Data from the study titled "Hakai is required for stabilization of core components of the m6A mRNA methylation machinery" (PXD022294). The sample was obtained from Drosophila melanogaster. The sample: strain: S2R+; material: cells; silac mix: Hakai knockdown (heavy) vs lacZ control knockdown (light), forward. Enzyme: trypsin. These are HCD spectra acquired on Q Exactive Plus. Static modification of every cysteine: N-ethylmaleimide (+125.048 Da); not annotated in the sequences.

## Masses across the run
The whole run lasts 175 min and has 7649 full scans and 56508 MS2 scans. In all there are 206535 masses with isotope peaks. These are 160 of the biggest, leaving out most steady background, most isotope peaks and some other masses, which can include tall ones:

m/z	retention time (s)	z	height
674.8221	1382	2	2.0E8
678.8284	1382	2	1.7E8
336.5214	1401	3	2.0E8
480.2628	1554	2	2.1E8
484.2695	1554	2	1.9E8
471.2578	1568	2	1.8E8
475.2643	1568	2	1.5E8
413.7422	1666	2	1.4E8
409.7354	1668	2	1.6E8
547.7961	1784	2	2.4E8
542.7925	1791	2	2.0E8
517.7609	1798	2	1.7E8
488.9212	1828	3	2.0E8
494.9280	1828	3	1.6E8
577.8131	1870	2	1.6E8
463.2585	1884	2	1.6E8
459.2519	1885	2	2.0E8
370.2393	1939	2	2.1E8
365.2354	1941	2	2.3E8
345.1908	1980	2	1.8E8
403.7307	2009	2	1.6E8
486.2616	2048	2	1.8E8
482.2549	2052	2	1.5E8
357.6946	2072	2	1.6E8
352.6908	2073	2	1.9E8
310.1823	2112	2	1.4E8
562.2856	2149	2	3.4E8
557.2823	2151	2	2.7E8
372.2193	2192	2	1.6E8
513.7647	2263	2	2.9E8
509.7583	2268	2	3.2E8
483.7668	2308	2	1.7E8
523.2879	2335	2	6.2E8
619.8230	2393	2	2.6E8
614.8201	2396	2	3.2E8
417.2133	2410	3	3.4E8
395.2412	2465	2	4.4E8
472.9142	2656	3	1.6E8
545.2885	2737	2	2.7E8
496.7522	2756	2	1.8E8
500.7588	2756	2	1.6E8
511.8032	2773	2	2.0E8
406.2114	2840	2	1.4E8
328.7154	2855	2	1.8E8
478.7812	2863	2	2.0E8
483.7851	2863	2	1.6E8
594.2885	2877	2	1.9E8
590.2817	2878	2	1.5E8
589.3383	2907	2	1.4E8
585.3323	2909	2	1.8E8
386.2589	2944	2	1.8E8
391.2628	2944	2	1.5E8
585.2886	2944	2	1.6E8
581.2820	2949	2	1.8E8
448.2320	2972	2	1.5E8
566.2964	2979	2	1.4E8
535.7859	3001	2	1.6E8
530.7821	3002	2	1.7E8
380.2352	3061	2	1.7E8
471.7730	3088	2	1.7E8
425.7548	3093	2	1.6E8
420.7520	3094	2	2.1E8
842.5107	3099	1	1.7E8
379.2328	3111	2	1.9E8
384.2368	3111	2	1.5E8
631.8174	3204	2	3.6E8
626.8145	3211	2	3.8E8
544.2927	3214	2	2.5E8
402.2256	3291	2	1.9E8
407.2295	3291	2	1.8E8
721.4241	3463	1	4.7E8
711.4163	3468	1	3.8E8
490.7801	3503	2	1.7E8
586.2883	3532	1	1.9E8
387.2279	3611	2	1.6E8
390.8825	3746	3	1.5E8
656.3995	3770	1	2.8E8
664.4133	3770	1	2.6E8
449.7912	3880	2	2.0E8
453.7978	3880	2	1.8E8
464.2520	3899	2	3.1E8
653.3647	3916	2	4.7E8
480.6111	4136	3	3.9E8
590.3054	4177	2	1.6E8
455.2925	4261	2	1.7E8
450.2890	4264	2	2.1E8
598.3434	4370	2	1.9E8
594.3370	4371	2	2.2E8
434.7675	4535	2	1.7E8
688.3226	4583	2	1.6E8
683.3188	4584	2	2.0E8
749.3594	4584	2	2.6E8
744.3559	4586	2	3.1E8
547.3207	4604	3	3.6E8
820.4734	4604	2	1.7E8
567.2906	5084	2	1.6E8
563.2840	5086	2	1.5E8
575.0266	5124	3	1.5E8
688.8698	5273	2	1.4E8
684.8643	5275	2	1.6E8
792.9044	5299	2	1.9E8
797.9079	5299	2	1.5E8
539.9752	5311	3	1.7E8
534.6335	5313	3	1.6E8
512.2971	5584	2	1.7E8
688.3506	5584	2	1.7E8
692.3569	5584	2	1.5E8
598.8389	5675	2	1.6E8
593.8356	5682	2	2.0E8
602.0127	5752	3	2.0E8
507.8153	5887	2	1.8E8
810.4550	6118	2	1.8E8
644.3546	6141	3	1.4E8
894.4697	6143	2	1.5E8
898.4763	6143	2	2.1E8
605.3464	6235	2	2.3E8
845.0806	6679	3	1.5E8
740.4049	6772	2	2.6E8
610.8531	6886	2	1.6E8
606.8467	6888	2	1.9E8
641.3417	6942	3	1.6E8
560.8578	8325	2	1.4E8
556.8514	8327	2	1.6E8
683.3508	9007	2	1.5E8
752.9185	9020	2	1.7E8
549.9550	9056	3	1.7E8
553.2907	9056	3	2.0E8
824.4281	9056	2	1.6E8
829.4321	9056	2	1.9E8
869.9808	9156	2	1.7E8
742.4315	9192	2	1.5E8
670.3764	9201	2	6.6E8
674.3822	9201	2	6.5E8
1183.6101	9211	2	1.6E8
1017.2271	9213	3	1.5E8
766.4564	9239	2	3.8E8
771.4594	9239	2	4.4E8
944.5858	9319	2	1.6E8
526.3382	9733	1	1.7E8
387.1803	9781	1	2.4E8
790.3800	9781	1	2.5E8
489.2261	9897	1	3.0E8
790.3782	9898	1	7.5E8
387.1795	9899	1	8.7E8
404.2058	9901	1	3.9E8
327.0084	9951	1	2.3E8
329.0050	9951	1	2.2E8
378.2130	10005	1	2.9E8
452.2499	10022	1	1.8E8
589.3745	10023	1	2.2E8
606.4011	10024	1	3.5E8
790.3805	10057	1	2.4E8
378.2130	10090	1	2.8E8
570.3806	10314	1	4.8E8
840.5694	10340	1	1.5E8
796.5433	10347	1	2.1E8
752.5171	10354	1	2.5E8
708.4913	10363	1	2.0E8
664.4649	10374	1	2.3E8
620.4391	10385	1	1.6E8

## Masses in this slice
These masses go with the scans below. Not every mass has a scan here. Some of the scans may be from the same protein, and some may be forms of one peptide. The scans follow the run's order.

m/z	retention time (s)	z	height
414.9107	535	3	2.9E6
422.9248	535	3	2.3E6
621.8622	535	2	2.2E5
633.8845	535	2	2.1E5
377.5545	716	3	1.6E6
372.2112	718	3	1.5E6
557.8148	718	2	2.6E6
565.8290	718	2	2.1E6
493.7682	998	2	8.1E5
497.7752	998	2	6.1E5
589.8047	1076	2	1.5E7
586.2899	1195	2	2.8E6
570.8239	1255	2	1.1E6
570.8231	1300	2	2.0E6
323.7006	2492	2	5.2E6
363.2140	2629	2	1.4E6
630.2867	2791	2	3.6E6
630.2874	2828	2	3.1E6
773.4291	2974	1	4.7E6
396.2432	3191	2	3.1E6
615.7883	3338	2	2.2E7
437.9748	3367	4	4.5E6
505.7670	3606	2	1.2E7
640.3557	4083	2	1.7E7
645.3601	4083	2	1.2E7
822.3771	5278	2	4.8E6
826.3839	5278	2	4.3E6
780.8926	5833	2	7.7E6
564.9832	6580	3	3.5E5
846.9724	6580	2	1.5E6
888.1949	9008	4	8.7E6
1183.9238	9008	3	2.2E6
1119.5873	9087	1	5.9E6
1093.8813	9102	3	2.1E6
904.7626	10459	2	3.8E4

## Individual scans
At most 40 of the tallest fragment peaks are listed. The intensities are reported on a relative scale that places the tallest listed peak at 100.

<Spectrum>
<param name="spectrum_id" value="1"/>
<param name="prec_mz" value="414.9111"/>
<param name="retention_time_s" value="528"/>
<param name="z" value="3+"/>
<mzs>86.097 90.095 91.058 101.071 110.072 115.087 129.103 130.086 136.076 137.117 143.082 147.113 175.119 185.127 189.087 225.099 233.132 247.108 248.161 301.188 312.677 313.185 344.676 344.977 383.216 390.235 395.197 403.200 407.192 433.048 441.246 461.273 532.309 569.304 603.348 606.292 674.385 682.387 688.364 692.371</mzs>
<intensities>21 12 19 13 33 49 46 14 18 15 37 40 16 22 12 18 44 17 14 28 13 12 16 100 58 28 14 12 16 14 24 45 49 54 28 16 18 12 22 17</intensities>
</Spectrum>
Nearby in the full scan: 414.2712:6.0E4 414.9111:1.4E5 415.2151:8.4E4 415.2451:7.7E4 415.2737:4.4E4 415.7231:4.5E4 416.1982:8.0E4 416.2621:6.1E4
Assignment: KKQPSAAAAAATK, 99%
From: LD07162p (vig, Q9V426)
Explained peaks: 147.113 y1; 248.161 y2; 390.235 y4; 461.273 y5; 532.309 y6; 603.348 y7; 674.385 y8; 129.103 b2++; 130.086 y1-NH3; 301.188 y3-H2O; 383.216 b8-NH3++; 441.246 internal KQPS; 101.071 immonium Q

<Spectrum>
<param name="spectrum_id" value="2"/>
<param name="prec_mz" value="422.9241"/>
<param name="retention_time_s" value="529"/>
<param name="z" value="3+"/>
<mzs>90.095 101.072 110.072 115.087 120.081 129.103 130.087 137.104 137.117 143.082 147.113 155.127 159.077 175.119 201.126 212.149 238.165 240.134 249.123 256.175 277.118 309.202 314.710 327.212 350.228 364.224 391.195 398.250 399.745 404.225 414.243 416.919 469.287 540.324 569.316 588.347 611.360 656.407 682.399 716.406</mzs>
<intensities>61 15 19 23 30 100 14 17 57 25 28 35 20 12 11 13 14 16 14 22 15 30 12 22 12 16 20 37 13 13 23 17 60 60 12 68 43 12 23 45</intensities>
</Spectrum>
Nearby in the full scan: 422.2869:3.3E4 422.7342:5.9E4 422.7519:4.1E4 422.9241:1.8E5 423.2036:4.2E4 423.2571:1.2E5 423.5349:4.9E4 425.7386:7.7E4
Assignment: K[Label:13C(6)15N(2)]K[Label:13C(6)15N(2)]QPSAAAAAATK[Label:13C(6)15N(2)], 99%
From: LD07162p (vig, Q9V426)
Explained peaks: 155.127 y1; 256.175 y2; 327.212 y3; 398.250 y4; 469.287 y5; 540.324 y6; 611.360 y7; 682.399 y8; 137.117 b2++; 656.407 b6; 364.224 b7++; 399.745 b8++; 238.165 y2-H2O; 309.202 y3-H2O; 416.919 p-H2O+++; 115.087 internal AA-CO; 143.082 internal AA; 159.077 internal SA; 101.072 immonium Q

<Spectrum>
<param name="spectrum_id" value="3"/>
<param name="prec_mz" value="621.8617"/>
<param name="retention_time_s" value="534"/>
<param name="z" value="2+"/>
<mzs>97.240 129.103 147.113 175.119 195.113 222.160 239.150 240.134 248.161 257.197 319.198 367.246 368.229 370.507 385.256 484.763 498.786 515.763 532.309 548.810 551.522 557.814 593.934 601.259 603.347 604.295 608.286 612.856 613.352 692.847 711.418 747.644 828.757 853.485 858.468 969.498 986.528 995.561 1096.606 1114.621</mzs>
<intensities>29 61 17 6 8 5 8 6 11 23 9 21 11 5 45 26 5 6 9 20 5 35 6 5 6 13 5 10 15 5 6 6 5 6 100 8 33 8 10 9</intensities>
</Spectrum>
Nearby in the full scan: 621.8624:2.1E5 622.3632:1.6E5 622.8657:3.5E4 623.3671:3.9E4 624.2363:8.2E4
The same neutral mass as scan 1, at another charge and at about the same time. The peaks in common include that scan's y1, y2, y6 and y7.
Assignment: KKQPSAAAAAATK, 99%
From: LD07162p (vig, Q9V426)
Explained peaks: 147.113 y1; 248.161 y2; 319.198 y3; 532.309 y6; 603.347 y7; 858.468 y10; 986.528 y11; 1114.621 y12; 557.814 y12++; 257.197 b2; 385.256 b3; 711.418 b7; 853.485 b9; 995.561 b11; 1096.606 b12; 548.810 b12++; 129.103 y1-H2O; 969.498 y11-NH3; 484.763 y11-H2O++; 367.246 b3-H2O; 368.229 b3-NH3; 612.856 p-H2O++; 613.352 p-NH3++

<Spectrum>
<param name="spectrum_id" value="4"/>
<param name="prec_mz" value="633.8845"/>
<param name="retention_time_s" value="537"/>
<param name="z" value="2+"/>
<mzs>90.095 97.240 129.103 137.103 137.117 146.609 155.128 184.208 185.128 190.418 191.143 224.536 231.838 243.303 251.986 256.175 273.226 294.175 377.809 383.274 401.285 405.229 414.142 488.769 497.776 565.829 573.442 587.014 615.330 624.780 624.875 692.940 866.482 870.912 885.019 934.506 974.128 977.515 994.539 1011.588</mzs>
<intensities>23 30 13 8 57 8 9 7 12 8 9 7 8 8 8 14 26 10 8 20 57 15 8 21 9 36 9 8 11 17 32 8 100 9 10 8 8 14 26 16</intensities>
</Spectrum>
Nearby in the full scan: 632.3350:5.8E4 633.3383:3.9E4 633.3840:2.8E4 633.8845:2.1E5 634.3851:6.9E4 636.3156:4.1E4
Assignment: K[Label:13C(6)15N(2)]K[Label:13C(6)15N(2)]QPSAAAAAATK[Label:13C(6)15N(2)], 80%; or anything else, 20%
From: LD07162p (vig, Q9V426), if the peptide is right
Explained peaks: 155.128 y1; 256.175 y2; 866.482 y10; 994.539 y11; 497.776 y11++; 565.829 y12++; 273.226 b2; 401.285 b3; 1011.588 b11; 137.117 y1-H2O; 977.515 y11-NH3; 488.769 y11-H2O++; 383.274 b3-H2O; 624.875 p-H2O++

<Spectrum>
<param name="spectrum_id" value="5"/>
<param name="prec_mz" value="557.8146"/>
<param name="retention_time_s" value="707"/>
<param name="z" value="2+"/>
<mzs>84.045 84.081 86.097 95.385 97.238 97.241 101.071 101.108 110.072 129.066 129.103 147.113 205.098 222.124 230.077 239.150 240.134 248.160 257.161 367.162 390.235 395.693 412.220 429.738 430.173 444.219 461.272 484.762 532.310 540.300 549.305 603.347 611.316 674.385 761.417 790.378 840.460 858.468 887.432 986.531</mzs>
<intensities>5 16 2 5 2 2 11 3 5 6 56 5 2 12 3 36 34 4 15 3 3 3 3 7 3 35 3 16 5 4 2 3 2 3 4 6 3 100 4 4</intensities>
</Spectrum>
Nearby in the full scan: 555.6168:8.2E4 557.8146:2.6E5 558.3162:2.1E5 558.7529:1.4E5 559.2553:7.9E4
Relative to scan 3, this peptide measures about 128.09 Da lighter. Shared peaks include scan 3's y1, y2, y6, y7, y10 and y11. Moved by the same mass, divided by the ion's charge: that scan's b3 to 257.161 (b2 here), b12++ to 484.762 (b11++ here).
Assignment: KQPSAAAAAATK, 99%
From: LD07162p (vig, Q9V426)
Explained peaks: 147.113 y1; 248.160 y2; 390.235 y4; 461.272 y5; 532.310 y6; 603.347 y7; 674.385 y8; 761.417 y9; 858.468 y10; 429.738 y10++; 986.531 y11; 257.161 b2; 484.762 b11++; 129.103 y1-H2O; 840.460 y10-H2O; 239.150 b2-H2O; 240.134 b2-NH3; 101.108 a1; 549.305 p-NH3++; 84.045 immonium Q-NH3; 84.081 immonium K-NH3; 101.071 immonium Q

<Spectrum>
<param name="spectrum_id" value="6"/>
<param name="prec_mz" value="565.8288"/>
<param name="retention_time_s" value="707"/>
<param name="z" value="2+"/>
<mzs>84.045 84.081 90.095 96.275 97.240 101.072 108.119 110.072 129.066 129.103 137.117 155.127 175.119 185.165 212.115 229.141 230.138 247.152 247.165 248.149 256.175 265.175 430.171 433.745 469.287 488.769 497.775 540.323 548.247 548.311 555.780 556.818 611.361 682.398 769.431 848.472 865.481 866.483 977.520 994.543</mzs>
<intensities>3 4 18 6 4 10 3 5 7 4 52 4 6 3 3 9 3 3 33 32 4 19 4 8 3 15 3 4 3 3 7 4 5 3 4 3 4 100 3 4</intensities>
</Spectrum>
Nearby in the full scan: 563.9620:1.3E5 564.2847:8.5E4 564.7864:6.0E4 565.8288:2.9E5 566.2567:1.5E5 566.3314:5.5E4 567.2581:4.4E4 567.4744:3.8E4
Compared with scan 2, the neutral mass is about 136.11 Da lighter. Recurring here: scan 2's y1, y2, y5, y6, y7 and y8.
Assignment: K[Label:13C(6)15N(2)]QPSAAAAAATK[Label:13C(6)15N(2)], 99%
From: LD07162p (vig, Q9V426)
Explained peaks: 155.127 y1; 256.175 y2; 469.287 y5; 540.323 y6; 611.361 y7; 682.398 y8; 769.431 y9; 866.483 y10; 433.745 y10++; 994.543 y11; 497.775 y11++; 265.175 b2; 488.769 b11++; 137.117 y1-H2O; 848.472 y10-H2O; 977.520 y11-NH3; 247.165 b2-H2O; 248.149 b2-NH3; 556.818 p-H2O++; 84.045 immonium Q-NH3; 101.072 immonium Q

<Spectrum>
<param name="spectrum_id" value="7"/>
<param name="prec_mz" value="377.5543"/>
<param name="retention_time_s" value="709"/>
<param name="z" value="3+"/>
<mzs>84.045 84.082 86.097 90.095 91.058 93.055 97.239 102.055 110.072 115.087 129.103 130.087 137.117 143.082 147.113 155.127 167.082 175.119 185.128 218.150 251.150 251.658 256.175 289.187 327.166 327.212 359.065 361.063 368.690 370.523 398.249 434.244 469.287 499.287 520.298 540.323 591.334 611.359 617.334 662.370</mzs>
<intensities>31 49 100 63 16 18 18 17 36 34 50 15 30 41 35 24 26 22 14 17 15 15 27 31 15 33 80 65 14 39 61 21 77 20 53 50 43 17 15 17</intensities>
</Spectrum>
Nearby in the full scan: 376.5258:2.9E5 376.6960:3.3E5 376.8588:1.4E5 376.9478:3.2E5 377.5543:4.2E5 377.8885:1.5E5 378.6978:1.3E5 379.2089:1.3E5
Same neutral mass as scan 6, in a different charge state and at about the same time. Shared peaks include that scan's y1, y2, y5, y6 and y7.
Assignment: K[Label:13C(6)15N(2)]QPSAAAAAATK[Label:13C(6)15N(2)], 99%
From: LD07162p (vig, Q9V426)
Explained peaks: 155.127 y1; 256.175 y2; 327.212 y3; 398.249 y4; 469.287 y5; 540.323 y6; 611.359 y7; 520.298 b5; 591.334 b6; 662.370 b7; 137.117 y1-H2O; 327.166 internal PSAA; 84.045 immonium Q-NH3

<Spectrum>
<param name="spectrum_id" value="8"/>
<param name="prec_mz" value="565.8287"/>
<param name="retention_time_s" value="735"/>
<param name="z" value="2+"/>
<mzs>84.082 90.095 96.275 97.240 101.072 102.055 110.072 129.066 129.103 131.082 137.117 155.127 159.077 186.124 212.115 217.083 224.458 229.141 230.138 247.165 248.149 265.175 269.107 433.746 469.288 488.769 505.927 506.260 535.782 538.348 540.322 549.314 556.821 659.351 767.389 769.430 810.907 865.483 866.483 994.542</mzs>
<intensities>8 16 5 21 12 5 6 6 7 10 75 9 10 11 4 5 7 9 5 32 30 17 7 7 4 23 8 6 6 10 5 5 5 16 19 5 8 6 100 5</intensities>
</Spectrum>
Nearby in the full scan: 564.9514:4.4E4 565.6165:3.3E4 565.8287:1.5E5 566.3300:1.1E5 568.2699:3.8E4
The same precursor as scan 6 and at about the same time. Shared peaks include that scan's b11++, y1, y5, y6, y9, y10, y10++ and y11.
Assignment: K[Label:13C(6)15N(2)]QPSAAAAAATK[Label:13C(6)15N(2)], 99%
From: LD07162p (vig, Q9V426)
Explained peaks: 155.127 y1; 469.288 y5; 540.322 y6; 769.430 y9; 866.483 y10; 433.746 y10++; 994.542 y11; 265.175 b2; 488.769 b11++; 137.117 y1-H2O; 247.165 b2-H2O; 248.149 b2-NH3; 556.821 p-H2O++; 131.082 internal SA-CO; 159.077 internal SA; 101.072 immonium Q

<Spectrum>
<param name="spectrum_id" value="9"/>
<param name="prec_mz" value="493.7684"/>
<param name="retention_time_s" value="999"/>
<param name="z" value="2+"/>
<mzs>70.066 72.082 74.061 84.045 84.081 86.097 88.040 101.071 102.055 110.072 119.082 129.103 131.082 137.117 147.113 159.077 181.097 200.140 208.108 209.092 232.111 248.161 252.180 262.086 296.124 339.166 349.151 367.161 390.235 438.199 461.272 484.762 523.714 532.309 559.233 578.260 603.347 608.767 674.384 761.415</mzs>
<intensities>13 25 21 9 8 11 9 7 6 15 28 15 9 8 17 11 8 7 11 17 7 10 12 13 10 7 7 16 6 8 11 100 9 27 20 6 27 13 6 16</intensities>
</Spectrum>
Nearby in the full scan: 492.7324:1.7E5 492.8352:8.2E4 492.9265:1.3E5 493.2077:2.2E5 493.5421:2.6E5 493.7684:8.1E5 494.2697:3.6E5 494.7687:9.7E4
Compared with scan 5, this peptide measures about 128.09 Da lighter. Recurring here: scan 5's y1, y2, y4, y5, y6, y7, y8 and y9.
Assignment: QPSAAAAAATK, 99%
From: LD07162p (vig, Q9V426)
Explained peaks: 147.113 y1; 248.161 y2; 390.235 y4; 461.272 y5; 532.309 y6; 603.347 y7; 674.384 y8; 761.415 y9; 129.103 y1-H2O; 208.108 b2-H2O; 209.092 b2-NH3; 296.124 b3-NH3; 367.161 b4-NH3; 438.199 b5-NH3; 101.071 a1; 484.762 p-H2O++; 131.082 internal SA-CO; 159.077 internal SA; 70.066 immonium P; 74.061 immonium T; 84.045 immonium Q-NH3; 84.081 immonium K-NH3

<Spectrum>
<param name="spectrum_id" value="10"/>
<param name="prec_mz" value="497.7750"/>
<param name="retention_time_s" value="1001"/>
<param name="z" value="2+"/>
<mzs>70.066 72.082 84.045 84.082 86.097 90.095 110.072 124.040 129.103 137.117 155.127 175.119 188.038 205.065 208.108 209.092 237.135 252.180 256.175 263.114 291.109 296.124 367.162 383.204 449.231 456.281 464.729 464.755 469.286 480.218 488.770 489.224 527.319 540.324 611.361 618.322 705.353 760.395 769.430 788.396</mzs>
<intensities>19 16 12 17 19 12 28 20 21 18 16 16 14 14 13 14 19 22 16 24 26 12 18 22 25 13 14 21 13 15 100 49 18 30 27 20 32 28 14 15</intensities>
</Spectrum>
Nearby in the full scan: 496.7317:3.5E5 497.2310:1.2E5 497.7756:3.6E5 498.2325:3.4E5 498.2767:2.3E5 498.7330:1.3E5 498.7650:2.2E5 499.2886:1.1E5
Relative to scan 9, the neutral mass is about 8.01 Da heavier. Shifted by that mass: that scan's y1 to 155.127, y2 to 256.175, y5 to 469.286, y6 to 540.324, y7 to 611.361.
Assignment: QPSAAAAAATK[Label:13C(6)15N(2)], 99%
From: LD07162p (vig, Q9V426)
Explained peaks: 155.127 y1; 256.175 y2; 469.286 y5; 540.324 y6; 611.361 y7; 769.430 y9; 137.117 y1-H2O; 208.108 b2-H2O; 209.092 b2-NH3; 296.124 b3-NH3; 367.162 b4-NH3; 488.770 p-H2O++; 70.066 immonium P; 84.045 immonium Q-NH3

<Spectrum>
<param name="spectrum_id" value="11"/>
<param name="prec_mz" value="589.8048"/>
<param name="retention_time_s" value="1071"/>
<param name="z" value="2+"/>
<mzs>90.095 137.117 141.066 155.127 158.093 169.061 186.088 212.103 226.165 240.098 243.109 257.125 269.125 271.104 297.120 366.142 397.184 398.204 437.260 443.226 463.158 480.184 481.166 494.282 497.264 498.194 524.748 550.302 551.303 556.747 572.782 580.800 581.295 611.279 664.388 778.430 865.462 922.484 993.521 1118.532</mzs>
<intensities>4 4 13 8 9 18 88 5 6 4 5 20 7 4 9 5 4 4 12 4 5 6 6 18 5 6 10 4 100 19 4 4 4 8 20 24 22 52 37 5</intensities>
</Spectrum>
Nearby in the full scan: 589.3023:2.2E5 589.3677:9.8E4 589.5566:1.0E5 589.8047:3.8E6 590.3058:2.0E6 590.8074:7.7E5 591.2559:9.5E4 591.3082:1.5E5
Assignment: ANAGSNIGGPNAK[Label:13C(6)15N(2)], 99%
From: LD07162p (vig, Q9V426)
Explained peaks: 155.127 y1; 226.165 y2; 437.260 y4; 494.282 y5; 551.303 y6; 664.388 y7; 778.430 y8; 865.462 y9; 922.484 y10; 993.521 y11; 497.264 y11++; 186.088 b2; 257.125 b3; 137.117 y1-H2O; 169.061 b2-NH3; 240.098 b3-NH3; 297.120 b4-NH3; 498.194 b6-NH3; 611.279 b7-NH3; 158.093 a2; 580.800 p-H2O++; 581.295 p-NH3++; 212.103 internal PN; 243.109 internal NAG; 269.125 internal GPN

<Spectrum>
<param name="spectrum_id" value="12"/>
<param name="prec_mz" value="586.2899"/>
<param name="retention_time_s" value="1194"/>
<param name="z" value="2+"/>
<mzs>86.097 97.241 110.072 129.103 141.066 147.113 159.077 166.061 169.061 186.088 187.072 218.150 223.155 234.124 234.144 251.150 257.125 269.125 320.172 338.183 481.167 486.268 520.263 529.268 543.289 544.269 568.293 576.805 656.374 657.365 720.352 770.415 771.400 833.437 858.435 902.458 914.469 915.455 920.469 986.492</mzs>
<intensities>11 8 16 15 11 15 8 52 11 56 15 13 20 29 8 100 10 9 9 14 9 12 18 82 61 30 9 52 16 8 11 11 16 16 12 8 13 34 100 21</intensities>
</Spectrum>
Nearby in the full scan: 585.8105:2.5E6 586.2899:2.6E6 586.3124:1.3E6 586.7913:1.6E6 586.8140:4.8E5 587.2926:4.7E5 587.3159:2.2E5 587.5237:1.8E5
Relative to scan 11, this peptide measures about 7.03 Da lighter. Recurring here: scan 11's b2 and b3. Shifted by that mass: that scan's y8 to 771.400, y9 to 858.435, y10 to 915.455, y11 to 986.492.
Assignment: ANAGSN[Deamidated]IGGPNAK, 98%
From: LD07162p (vig, Q9V426)
Explained peaks: 147.113 y1; 218.150 y2; 486.268 y5; 543.289 y6; 656.374 y7; 771.400 y8; 858.435 y9; 915.455 y10; 986.492 y11; 186.088 b2; 257.125 b3; 129.103 y1-H2O; 169.061 b2-NH3; 269.125 internal GPN; 86.097 immonium L/I

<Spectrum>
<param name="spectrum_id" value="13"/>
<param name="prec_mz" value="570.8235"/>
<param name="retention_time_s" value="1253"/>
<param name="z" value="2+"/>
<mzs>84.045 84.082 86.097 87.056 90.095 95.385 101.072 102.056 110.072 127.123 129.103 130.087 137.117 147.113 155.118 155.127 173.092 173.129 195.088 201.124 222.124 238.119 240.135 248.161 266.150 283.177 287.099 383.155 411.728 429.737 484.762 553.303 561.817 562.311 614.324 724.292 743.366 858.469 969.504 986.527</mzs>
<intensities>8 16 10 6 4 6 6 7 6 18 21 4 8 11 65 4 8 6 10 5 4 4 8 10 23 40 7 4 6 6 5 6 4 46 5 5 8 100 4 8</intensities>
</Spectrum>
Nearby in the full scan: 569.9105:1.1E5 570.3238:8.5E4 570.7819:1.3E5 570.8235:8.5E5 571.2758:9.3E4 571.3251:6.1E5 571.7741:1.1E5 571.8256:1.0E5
Assignment: [Delta:H(2)C(2)]-KQPSAAAAAATK, 35%; or anything else, 65%
From: LD07162p (vig, Q9V426), if the peptide is right
Explained peaks: 147.113 y1; 248.161 y2; 858.469 y10; 429.737 y10++; 986.527 y11; 155.118 b1; 283.177 b2; 411.728 b9++; 129.103 y1-H2O; 130.087 y1-NH3; 969.504 y11-NH3; 484.762 y11-H2O++; 266.150 b2-NH3; 127.123 a1; 561.817 p-H2O++; 562.311 p-NH3++; 173.092 internal AT; 84.045 immonium Q-NH3; 84.082 immonium K-NH3; 101.072 immonium Q

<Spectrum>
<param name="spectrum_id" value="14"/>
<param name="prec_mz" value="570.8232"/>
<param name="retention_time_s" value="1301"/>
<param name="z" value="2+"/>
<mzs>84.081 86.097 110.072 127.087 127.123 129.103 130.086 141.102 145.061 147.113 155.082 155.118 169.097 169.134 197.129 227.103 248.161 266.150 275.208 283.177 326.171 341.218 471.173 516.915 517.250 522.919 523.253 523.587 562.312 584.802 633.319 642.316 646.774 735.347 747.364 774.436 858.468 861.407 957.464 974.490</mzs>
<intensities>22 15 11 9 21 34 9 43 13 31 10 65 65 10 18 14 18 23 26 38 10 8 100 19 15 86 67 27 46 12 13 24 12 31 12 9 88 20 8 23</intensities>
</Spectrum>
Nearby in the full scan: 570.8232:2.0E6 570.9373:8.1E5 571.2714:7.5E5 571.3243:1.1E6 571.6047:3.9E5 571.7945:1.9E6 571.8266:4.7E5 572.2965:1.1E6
Assignment: [Delta:H(2)C(2)]-KQPSAAAAAATK, 35%; or anything else, 65%
From: LD07162p (vig, Q9V426), if the peptide is right
Explained peaks: 147.113 y1; 248.161 y2; 858.468 y10; 155.118 b1; 283.177 b2; 129.103 y1-H2O; 130.086 y1-NH3; 266.150 b2-NH3; 127.123 a1; 562.312 p-NH3++; 84.081 immonium K-NH3

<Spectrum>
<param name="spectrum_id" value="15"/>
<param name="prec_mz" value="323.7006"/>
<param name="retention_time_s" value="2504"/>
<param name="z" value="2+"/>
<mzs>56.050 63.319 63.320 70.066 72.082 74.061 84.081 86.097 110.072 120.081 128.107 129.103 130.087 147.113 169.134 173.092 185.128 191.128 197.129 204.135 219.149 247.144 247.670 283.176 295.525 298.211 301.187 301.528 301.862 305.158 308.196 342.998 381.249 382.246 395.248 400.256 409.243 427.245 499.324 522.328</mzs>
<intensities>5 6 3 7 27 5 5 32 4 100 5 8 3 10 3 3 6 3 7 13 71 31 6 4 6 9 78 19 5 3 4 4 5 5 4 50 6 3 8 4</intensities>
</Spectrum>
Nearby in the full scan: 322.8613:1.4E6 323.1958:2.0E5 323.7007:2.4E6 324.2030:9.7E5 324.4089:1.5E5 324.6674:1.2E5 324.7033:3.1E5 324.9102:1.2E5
Assignment: no confident match

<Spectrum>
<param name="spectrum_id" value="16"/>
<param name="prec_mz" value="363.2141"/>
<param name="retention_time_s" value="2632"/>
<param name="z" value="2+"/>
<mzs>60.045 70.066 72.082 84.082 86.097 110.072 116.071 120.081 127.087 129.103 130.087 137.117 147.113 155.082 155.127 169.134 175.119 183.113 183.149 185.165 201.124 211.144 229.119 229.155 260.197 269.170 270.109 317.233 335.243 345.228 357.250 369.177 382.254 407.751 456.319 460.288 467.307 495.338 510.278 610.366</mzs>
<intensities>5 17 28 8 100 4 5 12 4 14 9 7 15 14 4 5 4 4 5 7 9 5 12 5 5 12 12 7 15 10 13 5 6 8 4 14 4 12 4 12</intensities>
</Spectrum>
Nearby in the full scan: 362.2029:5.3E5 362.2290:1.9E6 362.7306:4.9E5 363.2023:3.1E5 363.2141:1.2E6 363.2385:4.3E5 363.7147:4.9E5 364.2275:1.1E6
Assignment: [Delta:H(2)C(2)]-GGEVLPK, 80%; or anything else, 20%
From: Protein sly1 homolog (Slh, Q24179), if the peptide is right
Explained peaks: 147.113 y1; 357.250 y3; 456.319 y4; 270.109 b3; 369.177 b4; 129.103 y1-H2O; 130.087 y1-NH3; 183.149 internal LP-CO; 201.124 internal EV-CO; 211.144 internal LP; 229.119 internal EV; 70.066 immonium P; 72.082 immonium V; 84.082 immonium K-NH3; 86.097 immonium L/I

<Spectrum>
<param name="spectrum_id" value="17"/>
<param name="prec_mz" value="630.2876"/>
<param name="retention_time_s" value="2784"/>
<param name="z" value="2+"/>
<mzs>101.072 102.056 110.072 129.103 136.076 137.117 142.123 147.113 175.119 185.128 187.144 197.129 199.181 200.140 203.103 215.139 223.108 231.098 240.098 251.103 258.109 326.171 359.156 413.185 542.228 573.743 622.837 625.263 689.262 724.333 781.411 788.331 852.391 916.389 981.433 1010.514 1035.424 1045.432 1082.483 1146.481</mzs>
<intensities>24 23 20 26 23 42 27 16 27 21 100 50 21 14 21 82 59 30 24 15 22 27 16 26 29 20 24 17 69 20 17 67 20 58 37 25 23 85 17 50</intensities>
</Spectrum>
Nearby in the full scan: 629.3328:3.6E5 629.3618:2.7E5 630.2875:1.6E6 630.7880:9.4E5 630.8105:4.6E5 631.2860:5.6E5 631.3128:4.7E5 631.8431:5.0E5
Assignment: ITEQVM[Oxidation]ECR[Label:13C(6)15N(4)], 99%
From: Protein sly1 homolog (Slh, Q24179)
Explained peaks: 185.128 y1; 413.185 y2; 542.228 y3; 689.262 y4; 788.331 y5; 916.389 y6; 1045.432 y7; 1146.481 y8; 573.743 y8++; 215.139 b2; 625.263 y4-CH4SO; 724.333 y5-CH4SO; 852.391 y6-CH4SO; 981.433 y7-CH4SO; 1082.483 y8-CH4SO; 197.129 b2-H2O; 326.171 b3-H2O; 187.144 a2; 203.103 internal TE-CO; 231.098 internal TE; 240.098 internal EQ-H2O; 258.109 internal EQ; 359.156 internal TEQ; 101.072 immonium Q; 102.056 immonium E

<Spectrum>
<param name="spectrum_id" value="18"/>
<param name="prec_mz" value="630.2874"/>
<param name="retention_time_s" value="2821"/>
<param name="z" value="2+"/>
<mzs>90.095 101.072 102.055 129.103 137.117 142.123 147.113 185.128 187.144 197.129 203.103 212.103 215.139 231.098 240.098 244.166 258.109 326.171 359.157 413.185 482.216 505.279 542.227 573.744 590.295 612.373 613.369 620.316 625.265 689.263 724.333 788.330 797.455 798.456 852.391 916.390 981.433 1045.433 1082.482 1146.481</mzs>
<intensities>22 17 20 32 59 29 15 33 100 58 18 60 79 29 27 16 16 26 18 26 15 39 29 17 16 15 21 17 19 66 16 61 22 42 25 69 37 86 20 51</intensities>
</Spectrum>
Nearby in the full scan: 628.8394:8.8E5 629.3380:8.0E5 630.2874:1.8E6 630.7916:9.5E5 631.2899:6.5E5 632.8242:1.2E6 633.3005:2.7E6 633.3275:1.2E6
Same precursor as scan 17. The peaks in common include that scan's y2, y3, y4, y5, y6, y7, y8 and y8++.
Assignment: ITEQVM[Oxidation]ECR[Label:13C(6)15N(4)], 99%
From: Protein sly1 homolog (Slh, Q24179)
Explained peaks: 185.128 y1; 413.185 y2; 542.227 y3; 689.263 y4; 788.330 y5; 916.390 y6; 1045.433 y7; 1146.481 y8; 573.744 y8++; 215.139 b2; 625.265 y4-CH4SO; 724.333 y5-CH4SO; 852.391 y6-CH4SO; 981.433 y7-CH4SO; 1082.482 y8-CH4SO; 197.129 b2-H2O; 326.171 b3-H2O; 187.144 a2; 203.103 internal TE-CO; 231.098 internal TE; 240.098 internal EQ-H2O; 258.109 internal EQ; 359.157 internal TEQ; 101.072 immonium Q; 102.055 immonium E

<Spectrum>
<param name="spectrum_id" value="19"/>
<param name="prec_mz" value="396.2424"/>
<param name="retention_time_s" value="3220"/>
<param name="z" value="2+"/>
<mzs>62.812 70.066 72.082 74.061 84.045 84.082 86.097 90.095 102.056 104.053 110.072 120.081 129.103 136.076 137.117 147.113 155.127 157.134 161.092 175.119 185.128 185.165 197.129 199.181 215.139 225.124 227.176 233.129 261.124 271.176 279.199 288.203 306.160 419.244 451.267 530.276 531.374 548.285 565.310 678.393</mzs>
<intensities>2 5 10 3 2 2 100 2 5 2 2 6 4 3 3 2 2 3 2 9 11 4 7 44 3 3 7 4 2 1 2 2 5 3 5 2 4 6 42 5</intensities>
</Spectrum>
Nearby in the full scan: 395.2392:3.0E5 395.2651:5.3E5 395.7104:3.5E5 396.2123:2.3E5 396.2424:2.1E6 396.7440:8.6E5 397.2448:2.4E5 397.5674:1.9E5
Assignment: LIHSPPK, 35%; or anything else, 65%
From: IP17327p (A1A6Z9), if the peptide is right
Explained peaks: 147.113 y1; 565.310 y5; 678.393 y6; 227.176 b2; 451.267 b4; 129.103 y1-H2O; 548.285 y5-NH3; 199.181 a2; 70.066 immonium P; 84.082 immonium K-NH3; 86.097 immonium L/I; 110.072 immonium H

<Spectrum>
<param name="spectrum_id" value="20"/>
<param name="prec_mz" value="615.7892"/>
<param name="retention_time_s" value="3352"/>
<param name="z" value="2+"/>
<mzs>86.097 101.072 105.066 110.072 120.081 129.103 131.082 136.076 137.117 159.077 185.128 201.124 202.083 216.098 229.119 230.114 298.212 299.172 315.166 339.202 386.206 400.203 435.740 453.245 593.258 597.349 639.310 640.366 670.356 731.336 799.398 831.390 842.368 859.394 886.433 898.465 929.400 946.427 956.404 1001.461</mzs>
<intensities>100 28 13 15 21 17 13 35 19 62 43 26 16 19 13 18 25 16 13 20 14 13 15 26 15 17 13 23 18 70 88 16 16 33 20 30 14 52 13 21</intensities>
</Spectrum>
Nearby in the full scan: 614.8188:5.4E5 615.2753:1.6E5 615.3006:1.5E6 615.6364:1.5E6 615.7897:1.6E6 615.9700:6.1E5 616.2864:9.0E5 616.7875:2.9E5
Assignment: no reliable match

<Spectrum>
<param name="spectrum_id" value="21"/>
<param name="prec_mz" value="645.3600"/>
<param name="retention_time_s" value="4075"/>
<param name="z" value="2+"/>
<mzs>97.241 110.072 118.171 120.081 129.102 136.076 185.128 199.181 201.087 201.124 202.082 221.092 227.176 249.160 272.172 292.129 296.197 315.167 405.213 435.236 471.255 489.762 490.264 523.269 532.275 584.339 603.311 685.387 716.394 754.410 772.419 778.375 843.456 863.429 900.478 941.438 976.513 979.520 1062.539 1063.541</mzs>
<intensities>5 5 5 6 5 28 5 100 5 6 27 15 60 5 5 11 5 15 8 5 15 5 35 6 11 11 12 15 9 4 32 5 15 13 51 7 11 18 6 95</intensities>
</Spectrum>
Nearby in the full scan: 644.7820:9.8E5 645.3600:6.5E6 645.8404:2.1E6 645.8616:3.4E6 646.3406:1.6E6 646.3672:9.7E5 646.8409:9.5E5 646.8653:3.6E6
Assignment: IIYGASTLTNAR[Label:13C(6)15N(4)], 99%
From: Protein sly1 homolog (Slh, Q24179)
Explained peaks: 185.128 y1; 471.255 y4; 584.339 y5; 685.387 y6; 772.419 y7; 843.456 y8; 900.478 y9; 1063.541 y10; 532.275 y10++; 227.176 b2; 754.410 y7-H2O; 523.269 y10-H2O++; 199.181 a2; 221.092 internal YG; 292.129 internal YGA; 405.213 internal IYGA; 136.076 immonium Y

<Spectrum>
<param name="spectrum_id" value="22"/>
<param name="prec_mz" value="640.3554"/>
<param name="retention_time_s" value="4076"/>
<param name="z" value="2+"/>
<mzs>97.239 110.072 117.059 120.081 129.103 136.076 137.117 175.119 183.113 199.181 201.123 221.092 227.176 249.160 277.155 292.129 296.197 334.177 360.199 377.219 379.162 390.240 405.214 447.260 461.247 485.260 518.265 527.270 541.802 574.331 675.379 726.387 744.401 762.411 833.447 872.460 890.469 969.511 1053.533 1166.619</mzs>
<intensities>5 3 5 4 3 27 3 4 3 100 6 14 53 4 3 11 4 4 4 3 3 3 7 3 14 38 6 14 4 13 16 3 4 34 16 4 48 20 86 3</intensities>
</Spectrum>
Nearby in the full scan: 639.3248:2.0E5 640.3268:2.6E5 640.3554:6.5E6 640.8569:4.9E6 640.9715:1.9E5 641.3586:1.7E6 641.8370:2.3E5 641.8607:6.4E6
Against scan 21, this peptide measures about 10.01 Da lighter. The peaks in common include scan 21's b2. Moved by the same mass: that scan's y1 to 175.119, y4 to 461.247, y5 to 574.331, y6 to 675.379, y7 to 762.411.
Assignment: IIYGASTLTNAR, 99%
From: Protein sly1 homolog (Slh, Q24179)
Explained peaks: 175.119 y1; 360.199 y3; 461.247 y4; 574.331 y5; 675.379 y6; 762.411 y7; 833.447 y8; 890.469 y9; 1053.533 y10; 527.270 y10++; 1166.619 y11; 227.176 b2; 390.240 b3; 447.260 b4; 744.401 y7-H2O; 872.460 y9-H2O; 518.265 y10-H2O++; 199.181 a2; 221.092 internal YG; 249.160 internal IY-CO; 277.155 internal IY; 292.129 internal YGA; 334.177 internal IYG; 379.162 internal YGAS; 405.214 internal IYGA; 136.076 immonium Y

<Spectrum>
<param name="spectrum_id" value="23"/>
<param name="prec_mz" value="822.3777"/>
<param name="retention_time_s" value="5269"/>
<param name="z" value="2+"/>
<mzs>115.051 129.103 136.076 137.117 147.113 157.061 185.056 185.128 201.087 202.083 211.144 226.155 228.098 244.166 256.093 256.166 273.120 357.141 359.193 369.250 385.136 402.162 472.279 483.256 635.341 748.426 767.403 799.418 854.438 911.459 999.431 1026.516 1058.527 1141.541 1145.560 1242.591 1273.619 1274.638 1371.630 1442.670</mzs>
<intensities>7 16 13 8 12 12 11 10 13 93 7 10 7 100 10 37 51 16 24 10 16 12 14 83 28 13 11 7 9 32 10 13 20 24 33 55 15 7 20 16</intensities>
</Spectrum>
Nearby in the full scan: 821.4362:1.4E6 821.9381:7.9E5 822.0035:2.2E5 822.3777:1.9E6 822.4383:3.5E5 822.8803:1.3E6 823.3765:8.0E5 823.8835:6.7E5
Assignment: SNAETDDYLYLDPK, 99%
From: Protein sly1 homolog (Slh, Q24179)
Explained peaks: 147.113 y1; 244.166 y2; 359.193 y3; 472.279 y4; 635.341 y5; 748.426 y6; 1026.516 y8; 1141.541 y9; 1242.591 y10; 1371.630 y11; 1442.670 y12; 202.083 b2; 273.120 b3; 402.162 b4; 129.103 y1-H2O; 226.155 y2-H2O; 185.056 b2-NH3; 256.093 b3-NH3; 385.136 b4-NH3; 201.087 internal AE; 136.076 immonium Y

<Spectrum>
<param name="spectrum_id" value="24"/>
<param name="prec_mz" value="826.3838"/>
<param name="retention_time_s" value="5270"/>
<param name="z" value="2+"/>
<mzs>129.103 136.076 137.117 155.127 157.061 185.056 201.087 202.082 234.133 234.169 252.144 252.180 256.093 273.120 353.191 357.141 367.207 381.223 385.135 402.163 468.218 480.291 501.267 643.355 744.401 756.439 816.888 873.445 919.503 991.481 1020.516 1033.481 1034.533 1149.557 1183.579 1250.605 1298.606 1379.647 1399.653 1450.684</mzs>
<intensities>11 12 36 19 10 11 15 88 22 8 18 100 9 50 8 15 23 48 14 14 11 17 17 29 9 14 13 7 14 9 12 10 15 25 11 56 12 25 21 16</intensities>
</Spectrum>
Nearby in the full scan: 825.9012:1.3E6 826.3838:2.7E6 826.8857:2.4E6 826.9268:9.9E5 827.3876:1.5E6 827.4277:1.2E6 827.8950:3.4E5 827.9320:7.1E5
Relative to scan 23, the neutral mass is about 8.01 Da heavier. Shared peaks include that scan's b2, b3 and b4. Shifted by that mass: scan 23's y1 to 155.127, y2 to 252.180, y3 to 367.207, y4 to 480.291, y5 to 643.355.
Assignment: SNAETDDYLYLDPK[Label:13C(6)15N(2)], 99%
From: Protein sly1 homolog (Slh, Q24179)
Explained peaks: 155.127 y1; 252.180 y2; 367.207 y3; 480.291 y4; 643.355 y5; 756.439 y6; 919.503 y7; 1034.533 y8; 1149.557 y9; 1250.605 y10; 1379.647 y11; 1450.684 y12; 202.082 b2; 273.120 b3; 402.163 b4; 137.117 y1-H2O; 234.169 y2-H2O; 185.056 b2-NH3; 256.093 b3-NH3; 385.135 b4-NH3; 201.087 internal AE; 136.076 immonium Y

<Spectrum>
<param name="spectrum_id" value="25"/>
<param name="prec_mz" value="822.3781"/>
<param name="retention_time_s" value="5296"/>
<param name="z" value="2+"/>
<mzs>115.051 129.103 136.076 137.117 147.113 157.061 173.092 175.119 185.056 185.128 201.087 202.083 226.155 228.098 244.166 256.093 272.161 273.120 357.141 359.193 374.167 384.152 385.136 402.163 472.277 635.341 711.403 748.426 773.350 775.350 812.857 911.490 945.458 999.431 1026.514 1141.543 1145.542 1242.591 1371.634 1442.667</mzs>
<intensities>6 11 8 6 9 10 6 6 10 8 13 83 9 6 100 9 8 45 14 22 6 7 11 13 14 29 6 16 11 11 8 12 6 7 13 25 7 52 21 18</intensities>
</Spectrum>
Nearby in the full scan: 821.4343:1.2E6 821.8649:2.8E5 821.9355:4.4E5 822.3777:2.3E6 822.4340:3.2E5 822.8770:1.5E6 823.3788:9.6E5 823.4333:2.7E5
The same precursor as scan 23 and at about the same time. Recurring here: that scan's y4, y5, y6, y8, y9, y10, y11 and y12.
Assignment: SNAETDDYLYLDPK, 99%
From: Protein sly1 homolog (Slh, Q24179)
Explained peaks: 147.113 y1; 244.166 y2; 359.193 y3; 472.277 y4; 635.341 y5; 748.426 y6; 911.490 y7; 1026.514 y8; 1141.543 y9; 1242.591 y10; 1371.634 y11; 1442.667 y12; 202.083 b2; 273.120 b3; 402.163 b4; 129.103 y1-H2O; 226.155 y2-H2O; 185.056 b2-NH3; 256.093 b3-NH3; 384.152 b4-H2O; 385.136 b4-NH3; 374.167 a4; 173.092 internal AE-CO; 201.087 internal AE; 136.076 immonium Y

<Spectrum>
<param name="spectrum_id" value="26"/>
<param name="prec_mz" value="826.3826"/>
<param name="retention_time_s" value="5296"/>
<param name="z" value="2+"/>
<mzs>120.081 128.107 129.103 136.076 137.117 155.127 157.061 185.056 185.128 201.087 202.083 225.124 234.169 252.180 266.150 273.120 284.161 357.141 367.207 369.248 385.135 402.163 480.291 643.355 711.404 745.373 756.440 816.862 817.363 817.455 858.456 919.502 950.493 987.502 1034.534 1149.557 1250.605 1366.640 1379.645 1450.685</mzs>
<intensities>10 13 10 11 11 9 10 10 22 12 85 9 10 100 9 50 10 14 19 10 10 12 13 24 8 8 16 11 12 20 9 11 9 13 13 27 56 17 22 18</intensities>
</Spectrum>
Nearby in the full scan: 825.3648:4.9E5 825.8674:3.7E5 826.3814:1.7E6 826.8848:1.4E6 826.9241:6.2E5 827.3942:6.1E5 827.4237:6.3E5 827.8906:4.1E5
Same precursor as scan 24 and at about the same time. The peaks in common include that scan's y5, y6, y7, y8, y9, y10, y11 and y12.
Assignment: SNAETDDYLYLDPK[Label:13C(6)15N(2)], 99%
From: Protein sly1 homolog (Slh, Q24179)
Explained peaks: 155.127 y1; 252.180 y2; 367.207 y3; 480.291 y4; 643.355 y5; 756.440 y6; 919.502 y7; 1034.534 y8; 1149.557 y9; 1250.605 y10; 1379.645 y11; 1450.685 y12; 202.083 b2; 273.120 b3; 402.163 b4; 137.117 y1-H2O; 234.169 y2-H2O; 185.056 b2-NH3; 385.135 b4-NH3; 201.087 internal AE; 136.076 immonium Y

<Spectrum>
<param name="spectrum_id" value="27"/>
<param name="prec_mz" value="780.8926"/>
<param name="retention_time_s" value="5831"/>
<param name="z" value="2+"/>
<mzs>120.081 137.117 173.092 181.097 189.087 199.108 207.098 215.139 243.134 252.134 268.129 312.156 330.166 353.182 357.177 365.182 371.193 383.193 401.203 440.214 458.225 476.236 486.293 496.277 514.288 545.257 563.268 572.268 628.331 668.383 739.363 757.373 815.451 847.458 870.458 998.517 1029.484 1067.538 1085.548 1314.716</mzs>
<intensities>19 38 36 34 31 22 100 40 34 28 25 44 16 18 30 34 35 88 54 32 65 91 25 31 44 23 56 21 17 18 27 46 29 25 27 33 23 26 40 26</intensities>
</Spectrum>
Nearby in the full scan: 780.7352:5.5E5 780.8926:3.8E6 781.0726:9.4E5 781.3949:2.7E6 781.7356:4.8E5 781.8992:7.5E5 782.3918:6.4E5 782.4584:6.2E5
Assignment: ELSALGGEIQSPTATS, 99%
From: Protein sly1 homolog (Slh, Q24179)
Explained peaks: 207.098 y2; 476.236 y5; 563.268 y6; 243.134 b2; 330.166 b3; 401.203 b4; 514.288 b5; 628.331 b7; 757.373 b8; 870.458 b9; 998.517 b10; 1085.548 b11; 189.087 y2-H2O; 458.225 y5-H2O; 545.257 y6-H2O; 1029.484 y11-H2O; 312.156 b3-H2O; 383.193 b4-H2O; 496.277 b5-H2O; 739.363 b8-H2O; 1067.538 b11-H2O; 215.139 a2; 486.293 a5; 173.092 internal TA; 181.097 internal PT-H2O; 199.108 internal PT; 353.182 internal EIQ-H2O; 357.177 internal LGGE; 371.193 internal EIQ

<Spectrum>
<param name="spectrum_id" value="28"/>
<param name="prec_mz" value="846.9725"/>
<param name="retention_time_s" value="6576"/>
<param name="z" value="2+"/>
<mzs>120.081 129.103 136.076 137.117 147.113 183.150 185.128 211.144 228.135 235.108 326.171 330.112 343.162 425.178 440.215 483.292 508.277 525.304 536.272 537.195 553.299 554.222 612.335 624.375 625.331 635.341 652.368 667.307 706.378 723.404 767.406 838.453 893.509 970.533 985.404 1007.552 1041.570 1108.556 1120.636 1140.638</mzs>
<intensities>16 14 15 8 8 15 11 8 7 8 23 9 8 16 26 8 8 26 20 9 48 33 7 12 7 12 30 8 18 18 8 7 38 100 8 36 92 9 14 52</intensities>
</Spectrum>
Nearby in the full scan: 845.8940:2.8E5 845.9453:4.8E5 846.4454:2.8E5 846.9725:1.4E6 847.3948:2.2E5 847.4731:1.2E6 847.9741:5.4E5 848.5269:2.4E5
Assignment: PLDNLVAPTAAAAAAAAGK, 90%
From: LD07162p (vig, Q9V426)
Explained peaks: 147.113 y1; 970.533 y12; 1041.570 y13; 1140.638 y14; 211.144 b2; 326.171 b3; 440.215 b4; 553.299 b5; 652.368 b6; 723.404 b7; 129.103 y1-H2O; 536.272 b5-NH3; 635.341 b6-NH3; 706.378 b7-NH3; 183.150 a2; 525.304 a5; 624.375 a6; 838.453 p-NH3++; 228.135 internal NL; 343.162 internal LDN

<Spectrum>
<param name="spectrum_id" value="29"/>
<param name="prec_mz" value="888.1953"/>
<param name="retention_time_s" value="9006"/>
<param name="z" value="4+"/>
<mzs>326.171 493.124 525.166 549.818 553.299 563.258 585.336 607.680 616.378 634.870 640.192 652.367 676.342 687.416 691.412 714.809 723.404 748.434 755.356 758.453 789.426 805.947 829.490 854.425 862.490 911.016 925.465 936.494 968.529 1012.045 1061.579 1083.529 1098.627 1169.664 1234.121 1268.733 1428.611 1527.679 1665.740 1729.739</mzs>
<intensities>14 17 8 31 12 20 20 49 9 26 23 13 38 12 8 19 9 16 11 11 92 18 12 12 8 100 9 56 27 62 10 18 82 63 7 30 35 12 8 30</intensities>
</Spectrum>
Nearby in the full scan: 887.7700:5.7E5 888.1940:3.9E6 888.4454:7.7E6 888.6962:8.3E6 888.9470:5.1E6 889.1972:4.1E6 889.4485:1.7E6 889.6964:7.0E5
Assignment: NRYELLFM[Oxidation]DDDVSDPLDNLVAPTAAAAAAAAGKK, 99%
From: LD07162p (vig, Q9V426)
Explained peaks: 616.378 y7; 687.416 y8; 758.453 y9; 829.490 y10; 1098.627 y13; 549.818 y13++; 1169.664 y14; 585.336 y14++; 1268.733 y15; 634.870 y15++; 691.412 y16++; 748.434 y17++; 805.947 y18++; 862.490 y19++; 911.016 y20++; 607.680 y20+++; 968.529 y21++; 1012.045 y22++; 1061.579 y23++; 1234.121 y26++; 563.258 b4; 676.342 b5; 789.426 b6; 936.494 b7; 1083.529 b8; 1428.611 b11; 714.809 b11++; 1527.679 b12; 1729.739 b14; 1665.740 b14-CH4SO; 326.171 internal DPL; 493.124 internal M[Oxidation]DDD; 525.166 internal FM[Oxidation]DD; 553.299 internal PLDNL; 652.367 internal PLDNLV

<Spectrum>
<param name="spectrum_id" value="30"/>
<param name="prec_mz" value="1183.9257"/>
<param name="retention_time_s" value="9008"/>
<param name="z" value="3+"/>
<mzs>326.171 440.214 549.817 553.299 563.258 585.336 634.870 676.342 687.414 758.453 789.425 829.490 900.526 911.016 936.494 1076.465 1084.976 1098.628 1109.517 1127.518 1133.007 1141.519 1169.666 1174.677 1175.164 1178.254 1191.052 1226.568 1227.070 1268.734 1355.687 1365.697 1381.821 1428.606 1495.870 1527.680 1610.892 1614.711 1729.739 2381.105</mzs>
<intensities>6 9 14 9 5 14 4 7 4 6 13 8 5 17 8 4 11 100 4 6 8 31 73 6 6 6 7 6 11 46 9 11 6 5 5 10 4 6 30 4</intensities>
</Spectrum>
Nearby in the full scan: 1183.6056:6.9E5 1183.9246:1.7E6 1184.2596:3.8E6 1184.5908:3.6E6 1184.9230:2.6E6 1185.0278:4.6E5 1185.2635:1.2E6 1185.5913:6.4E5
Same neutral mass as scan 29, in a different charge state and at about the same time. Recurring here: scan 29's y10, y13, y13++, y14, y14++, y15, y15++ and y20++.
Assignment: NRYELLFM[Oxidation]DDDVSDPLDNLVAPTAAAAAAAAGKK, 99%
From: LD07162p (vig, Q9V426)
Explained peaks: 687.414 y8; 758.453 y9; 829.490 y10; 900.526 y11; 1098.628 y13; 549.817 y13++; 1169.666 y14; 585.336 y14++; 1268.734 y15; 634.870 y15++; 1381.821 y16; 1495.870 y17; 1610.892 y18; 911.016 y20++; 563.258 b4; 676.342 b5; 789.425 b6; 936.494 b7; 1428.606 b11; 1527.680 b12; 1614.711 b13; 1729.739 b14; 1084.976 b18++; 1141.519 b19++; 2381.105 b20; 1191.052 b20++; 1226.568 b21++; 1076.465 b18-NH3++; 1133.007 b19-NH3++; 1178.254 p-NH3+++; 326.171 internal DPL; 440.214 internal PLDN; 553.299 internal PLDNL; 1227.070 b21++ M+1

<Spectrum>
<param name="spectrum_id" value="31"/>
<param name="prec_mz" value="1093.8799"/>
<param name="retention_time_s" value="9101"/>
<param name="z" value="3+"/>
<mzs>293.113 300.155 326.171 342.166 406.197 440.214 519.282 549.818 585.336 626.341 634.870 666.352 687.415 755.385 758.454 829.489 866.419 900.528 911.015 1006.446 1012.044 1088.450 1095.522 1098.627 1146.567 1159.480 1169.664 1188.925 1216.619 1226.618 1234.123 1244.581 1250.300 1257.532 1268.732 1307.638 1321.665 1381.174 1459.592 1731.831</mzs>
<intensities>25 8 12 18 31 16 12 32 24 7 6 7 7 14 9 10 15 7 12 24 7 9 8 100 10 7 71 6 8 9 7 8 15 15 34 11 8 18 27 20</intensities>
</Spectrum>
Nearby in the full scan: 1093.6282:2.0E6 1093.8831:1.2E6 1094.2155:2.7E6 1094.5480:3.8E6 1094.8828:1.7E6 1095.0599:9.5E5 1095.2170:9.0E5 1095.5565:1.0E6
Relative to scan 29, this peptide measures about 270.13 Da lighter. Recurring here: scan 29's y13++, y14, y14++, y15, y15++, y20++, y22++ and y26++. Shifted by that mass: scan 29's b5 to 406.197 (b3 here), b6 to 519.282 (b4 here), b7 to 666.352 (b5 here), b12 to 1257.532 (b10 here), b14 to 1459.592 (b12 here).
Assignment: YELLFM[Oxidation]DDDVSDPLDNLVAPTAAAAAAAAGKK, 90%
From: LD07162p (vig, Q9V426)
Explained peaks: 687.415 y8; 758.454 y9; 829.489 y10; 900.528 y11; 1098.627 y13; 549.818 y13++; 1169.664 y14; 585.336 y14++; 1268.732 y15; 634.870 y15++; 911.015 y20++; 1012.044 y22++; 1234.123 y26++; 1307.638 y27++; 1381.174 y28++; 293.113 b2; 406.197 b3; 519.282 b4; 666.352 b5; 1257.532 b10; 1459.592 b12; 326.171 internal DPL; 440.214 internal PLDN

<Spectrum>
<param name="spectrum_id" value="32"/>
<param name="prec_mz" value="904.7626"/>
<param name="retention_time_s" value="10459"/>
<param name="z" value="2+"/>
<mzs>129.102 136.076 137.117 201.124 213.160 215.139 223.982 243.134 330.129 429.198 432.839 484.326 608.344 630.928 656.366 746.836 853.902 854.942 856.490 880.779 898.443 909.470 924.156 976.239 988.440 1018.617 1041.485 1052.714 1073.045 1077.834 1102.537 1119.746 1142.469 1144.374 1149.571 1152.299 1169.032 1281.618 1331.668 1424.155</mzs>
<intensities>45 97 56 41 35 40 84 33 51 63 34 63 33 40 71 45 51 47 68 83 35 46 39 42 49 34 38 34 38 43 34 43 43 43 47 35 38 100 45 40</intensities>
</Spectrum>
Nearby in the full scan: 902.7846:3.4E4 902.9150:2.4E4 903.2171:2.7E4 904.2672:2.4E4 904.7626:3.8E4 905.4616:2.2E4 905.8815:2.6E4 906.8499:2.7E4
Assignment: unassigned

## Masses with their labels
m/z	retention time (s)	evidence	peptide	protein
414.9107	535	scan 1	KKQPSAAAAAATK	vig
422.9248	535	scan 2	K[Label:13C(6)15N(2)]K[Label:13C(6)15N(2)]QPSAAAAAATK[Label:13C(6)15N(2)]	vig
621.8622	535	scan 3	KKQPSAAAAAATK	vig
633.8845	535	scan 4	K[Label:13C(6)15N(2)]K[Label:13C(6)15N(2)]QPSAAAAAATK[Label:13C(6)15N(2)] (uncertain)	vig, if the peptide is right
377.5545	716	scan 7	K[Label:13C(6)15N(2)]QPSAAAAAATK[Label:13C(6)15N(2)]	vig
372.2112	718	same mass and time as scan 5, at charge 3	KQPSAAAAAATK	vig
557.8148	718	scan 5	KQPSAAAAAATK	vig
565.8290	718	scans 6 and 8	K[Label:13C(6)15N(2)]QPSAAAAAATK[Label:13C(6)15N(2)]	vig
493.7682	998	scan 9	QPSAAAAAATK	vig
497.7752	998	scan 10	QPSAAAAAATK[Label:13C(6)15N(2)]	vig
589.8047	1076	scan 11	ANAGSNIGGPNAK[Label:13C(6)15N(2)]	vig
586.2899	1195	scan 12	ANAGSN[Deamidated]IGGPNAK	vig
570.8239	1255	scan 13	[Delta:H(2)C(2)]-KQPSAAAAAATK (only a guess)	vig, if the peptide is right
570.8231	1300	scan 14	[Delta:H(2)C(2)]-KQPSAAAAAATK (only a guess)	vig, if the peptide is right
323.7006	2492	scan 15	unassigned	-
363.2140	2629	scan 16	[Delta:H(2)C(2)]-GGEVLPK (uncertain)	Slh, if the peptide is right
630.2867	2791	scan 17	ITEQVM[Oxidation]ECR[Label:13C(6)15N(4)]	Slh
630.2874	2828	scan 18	ITEQVM[Oxidation]ECR[Label:13C(6)15N(4)]	Slh
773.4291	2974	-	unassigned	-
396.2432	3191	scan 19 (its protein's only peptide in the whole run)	LIHSPPK (only a guess)	IP17327p (A1A6Z9), if the peptide is right (rests on one peptide)
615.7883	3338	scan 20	unassigned	-
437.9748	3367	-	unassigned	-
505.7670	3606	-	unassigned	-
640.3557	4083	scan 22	IIYGASTLTNAR	Slh
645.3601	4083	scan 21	IIYGASTLTNAR[Label:13C(6)15N(4)]	Slh
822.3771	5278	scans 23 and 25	SNAETDDYLYLDPK	Slh
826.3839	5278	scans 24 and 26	SNAETDDYLYLDPK[Label:13C(6)15N(2)]	Slh
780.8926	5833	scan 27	ELSALGGEIQSPTATS	Slh
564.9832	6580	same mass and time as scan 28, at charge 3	PLDNLVAPTAAAAAAAAGK	vig
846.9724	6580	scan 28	PLDNLVAPTAAAAAAAAGK	vig
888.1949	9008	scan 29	NRYELLFM[Oxidation]DDDVSDPLDNLVAPTAAAAAAAAGKK	vig
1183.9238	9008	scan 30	NRYELLFM[Oxidation]DDDVSDPLDNLVAPTAAAAAAAAGKK	vig
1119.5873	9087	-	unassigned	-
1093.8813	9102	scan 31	YELLFM[Oxidation]DDDVSDPLDNLVAPTAAAAAAAAGKK	vig
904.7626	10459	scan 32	unassigned	-

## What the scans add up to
- Scans 1, 2, 3, 5, 6, 7, 8, 9, 10, 11, 12, 28, 29, 30 and 31: 7 peptides of LD07162p (vig, Q9V426). These scans cover residues 7-52 and 65-77 of its 490 residues. Scans 4, 13 and 14 may belong here too.
- Scans 17, 18, 21, 22, 23, 24, 25, 26 and 27: 4 peptides of Protein sly1 homolog (Slh, Q24179). These scans cover residues 536-558, 608-619 and 624-639 of its 639 residues. Scan 16 may belong here too.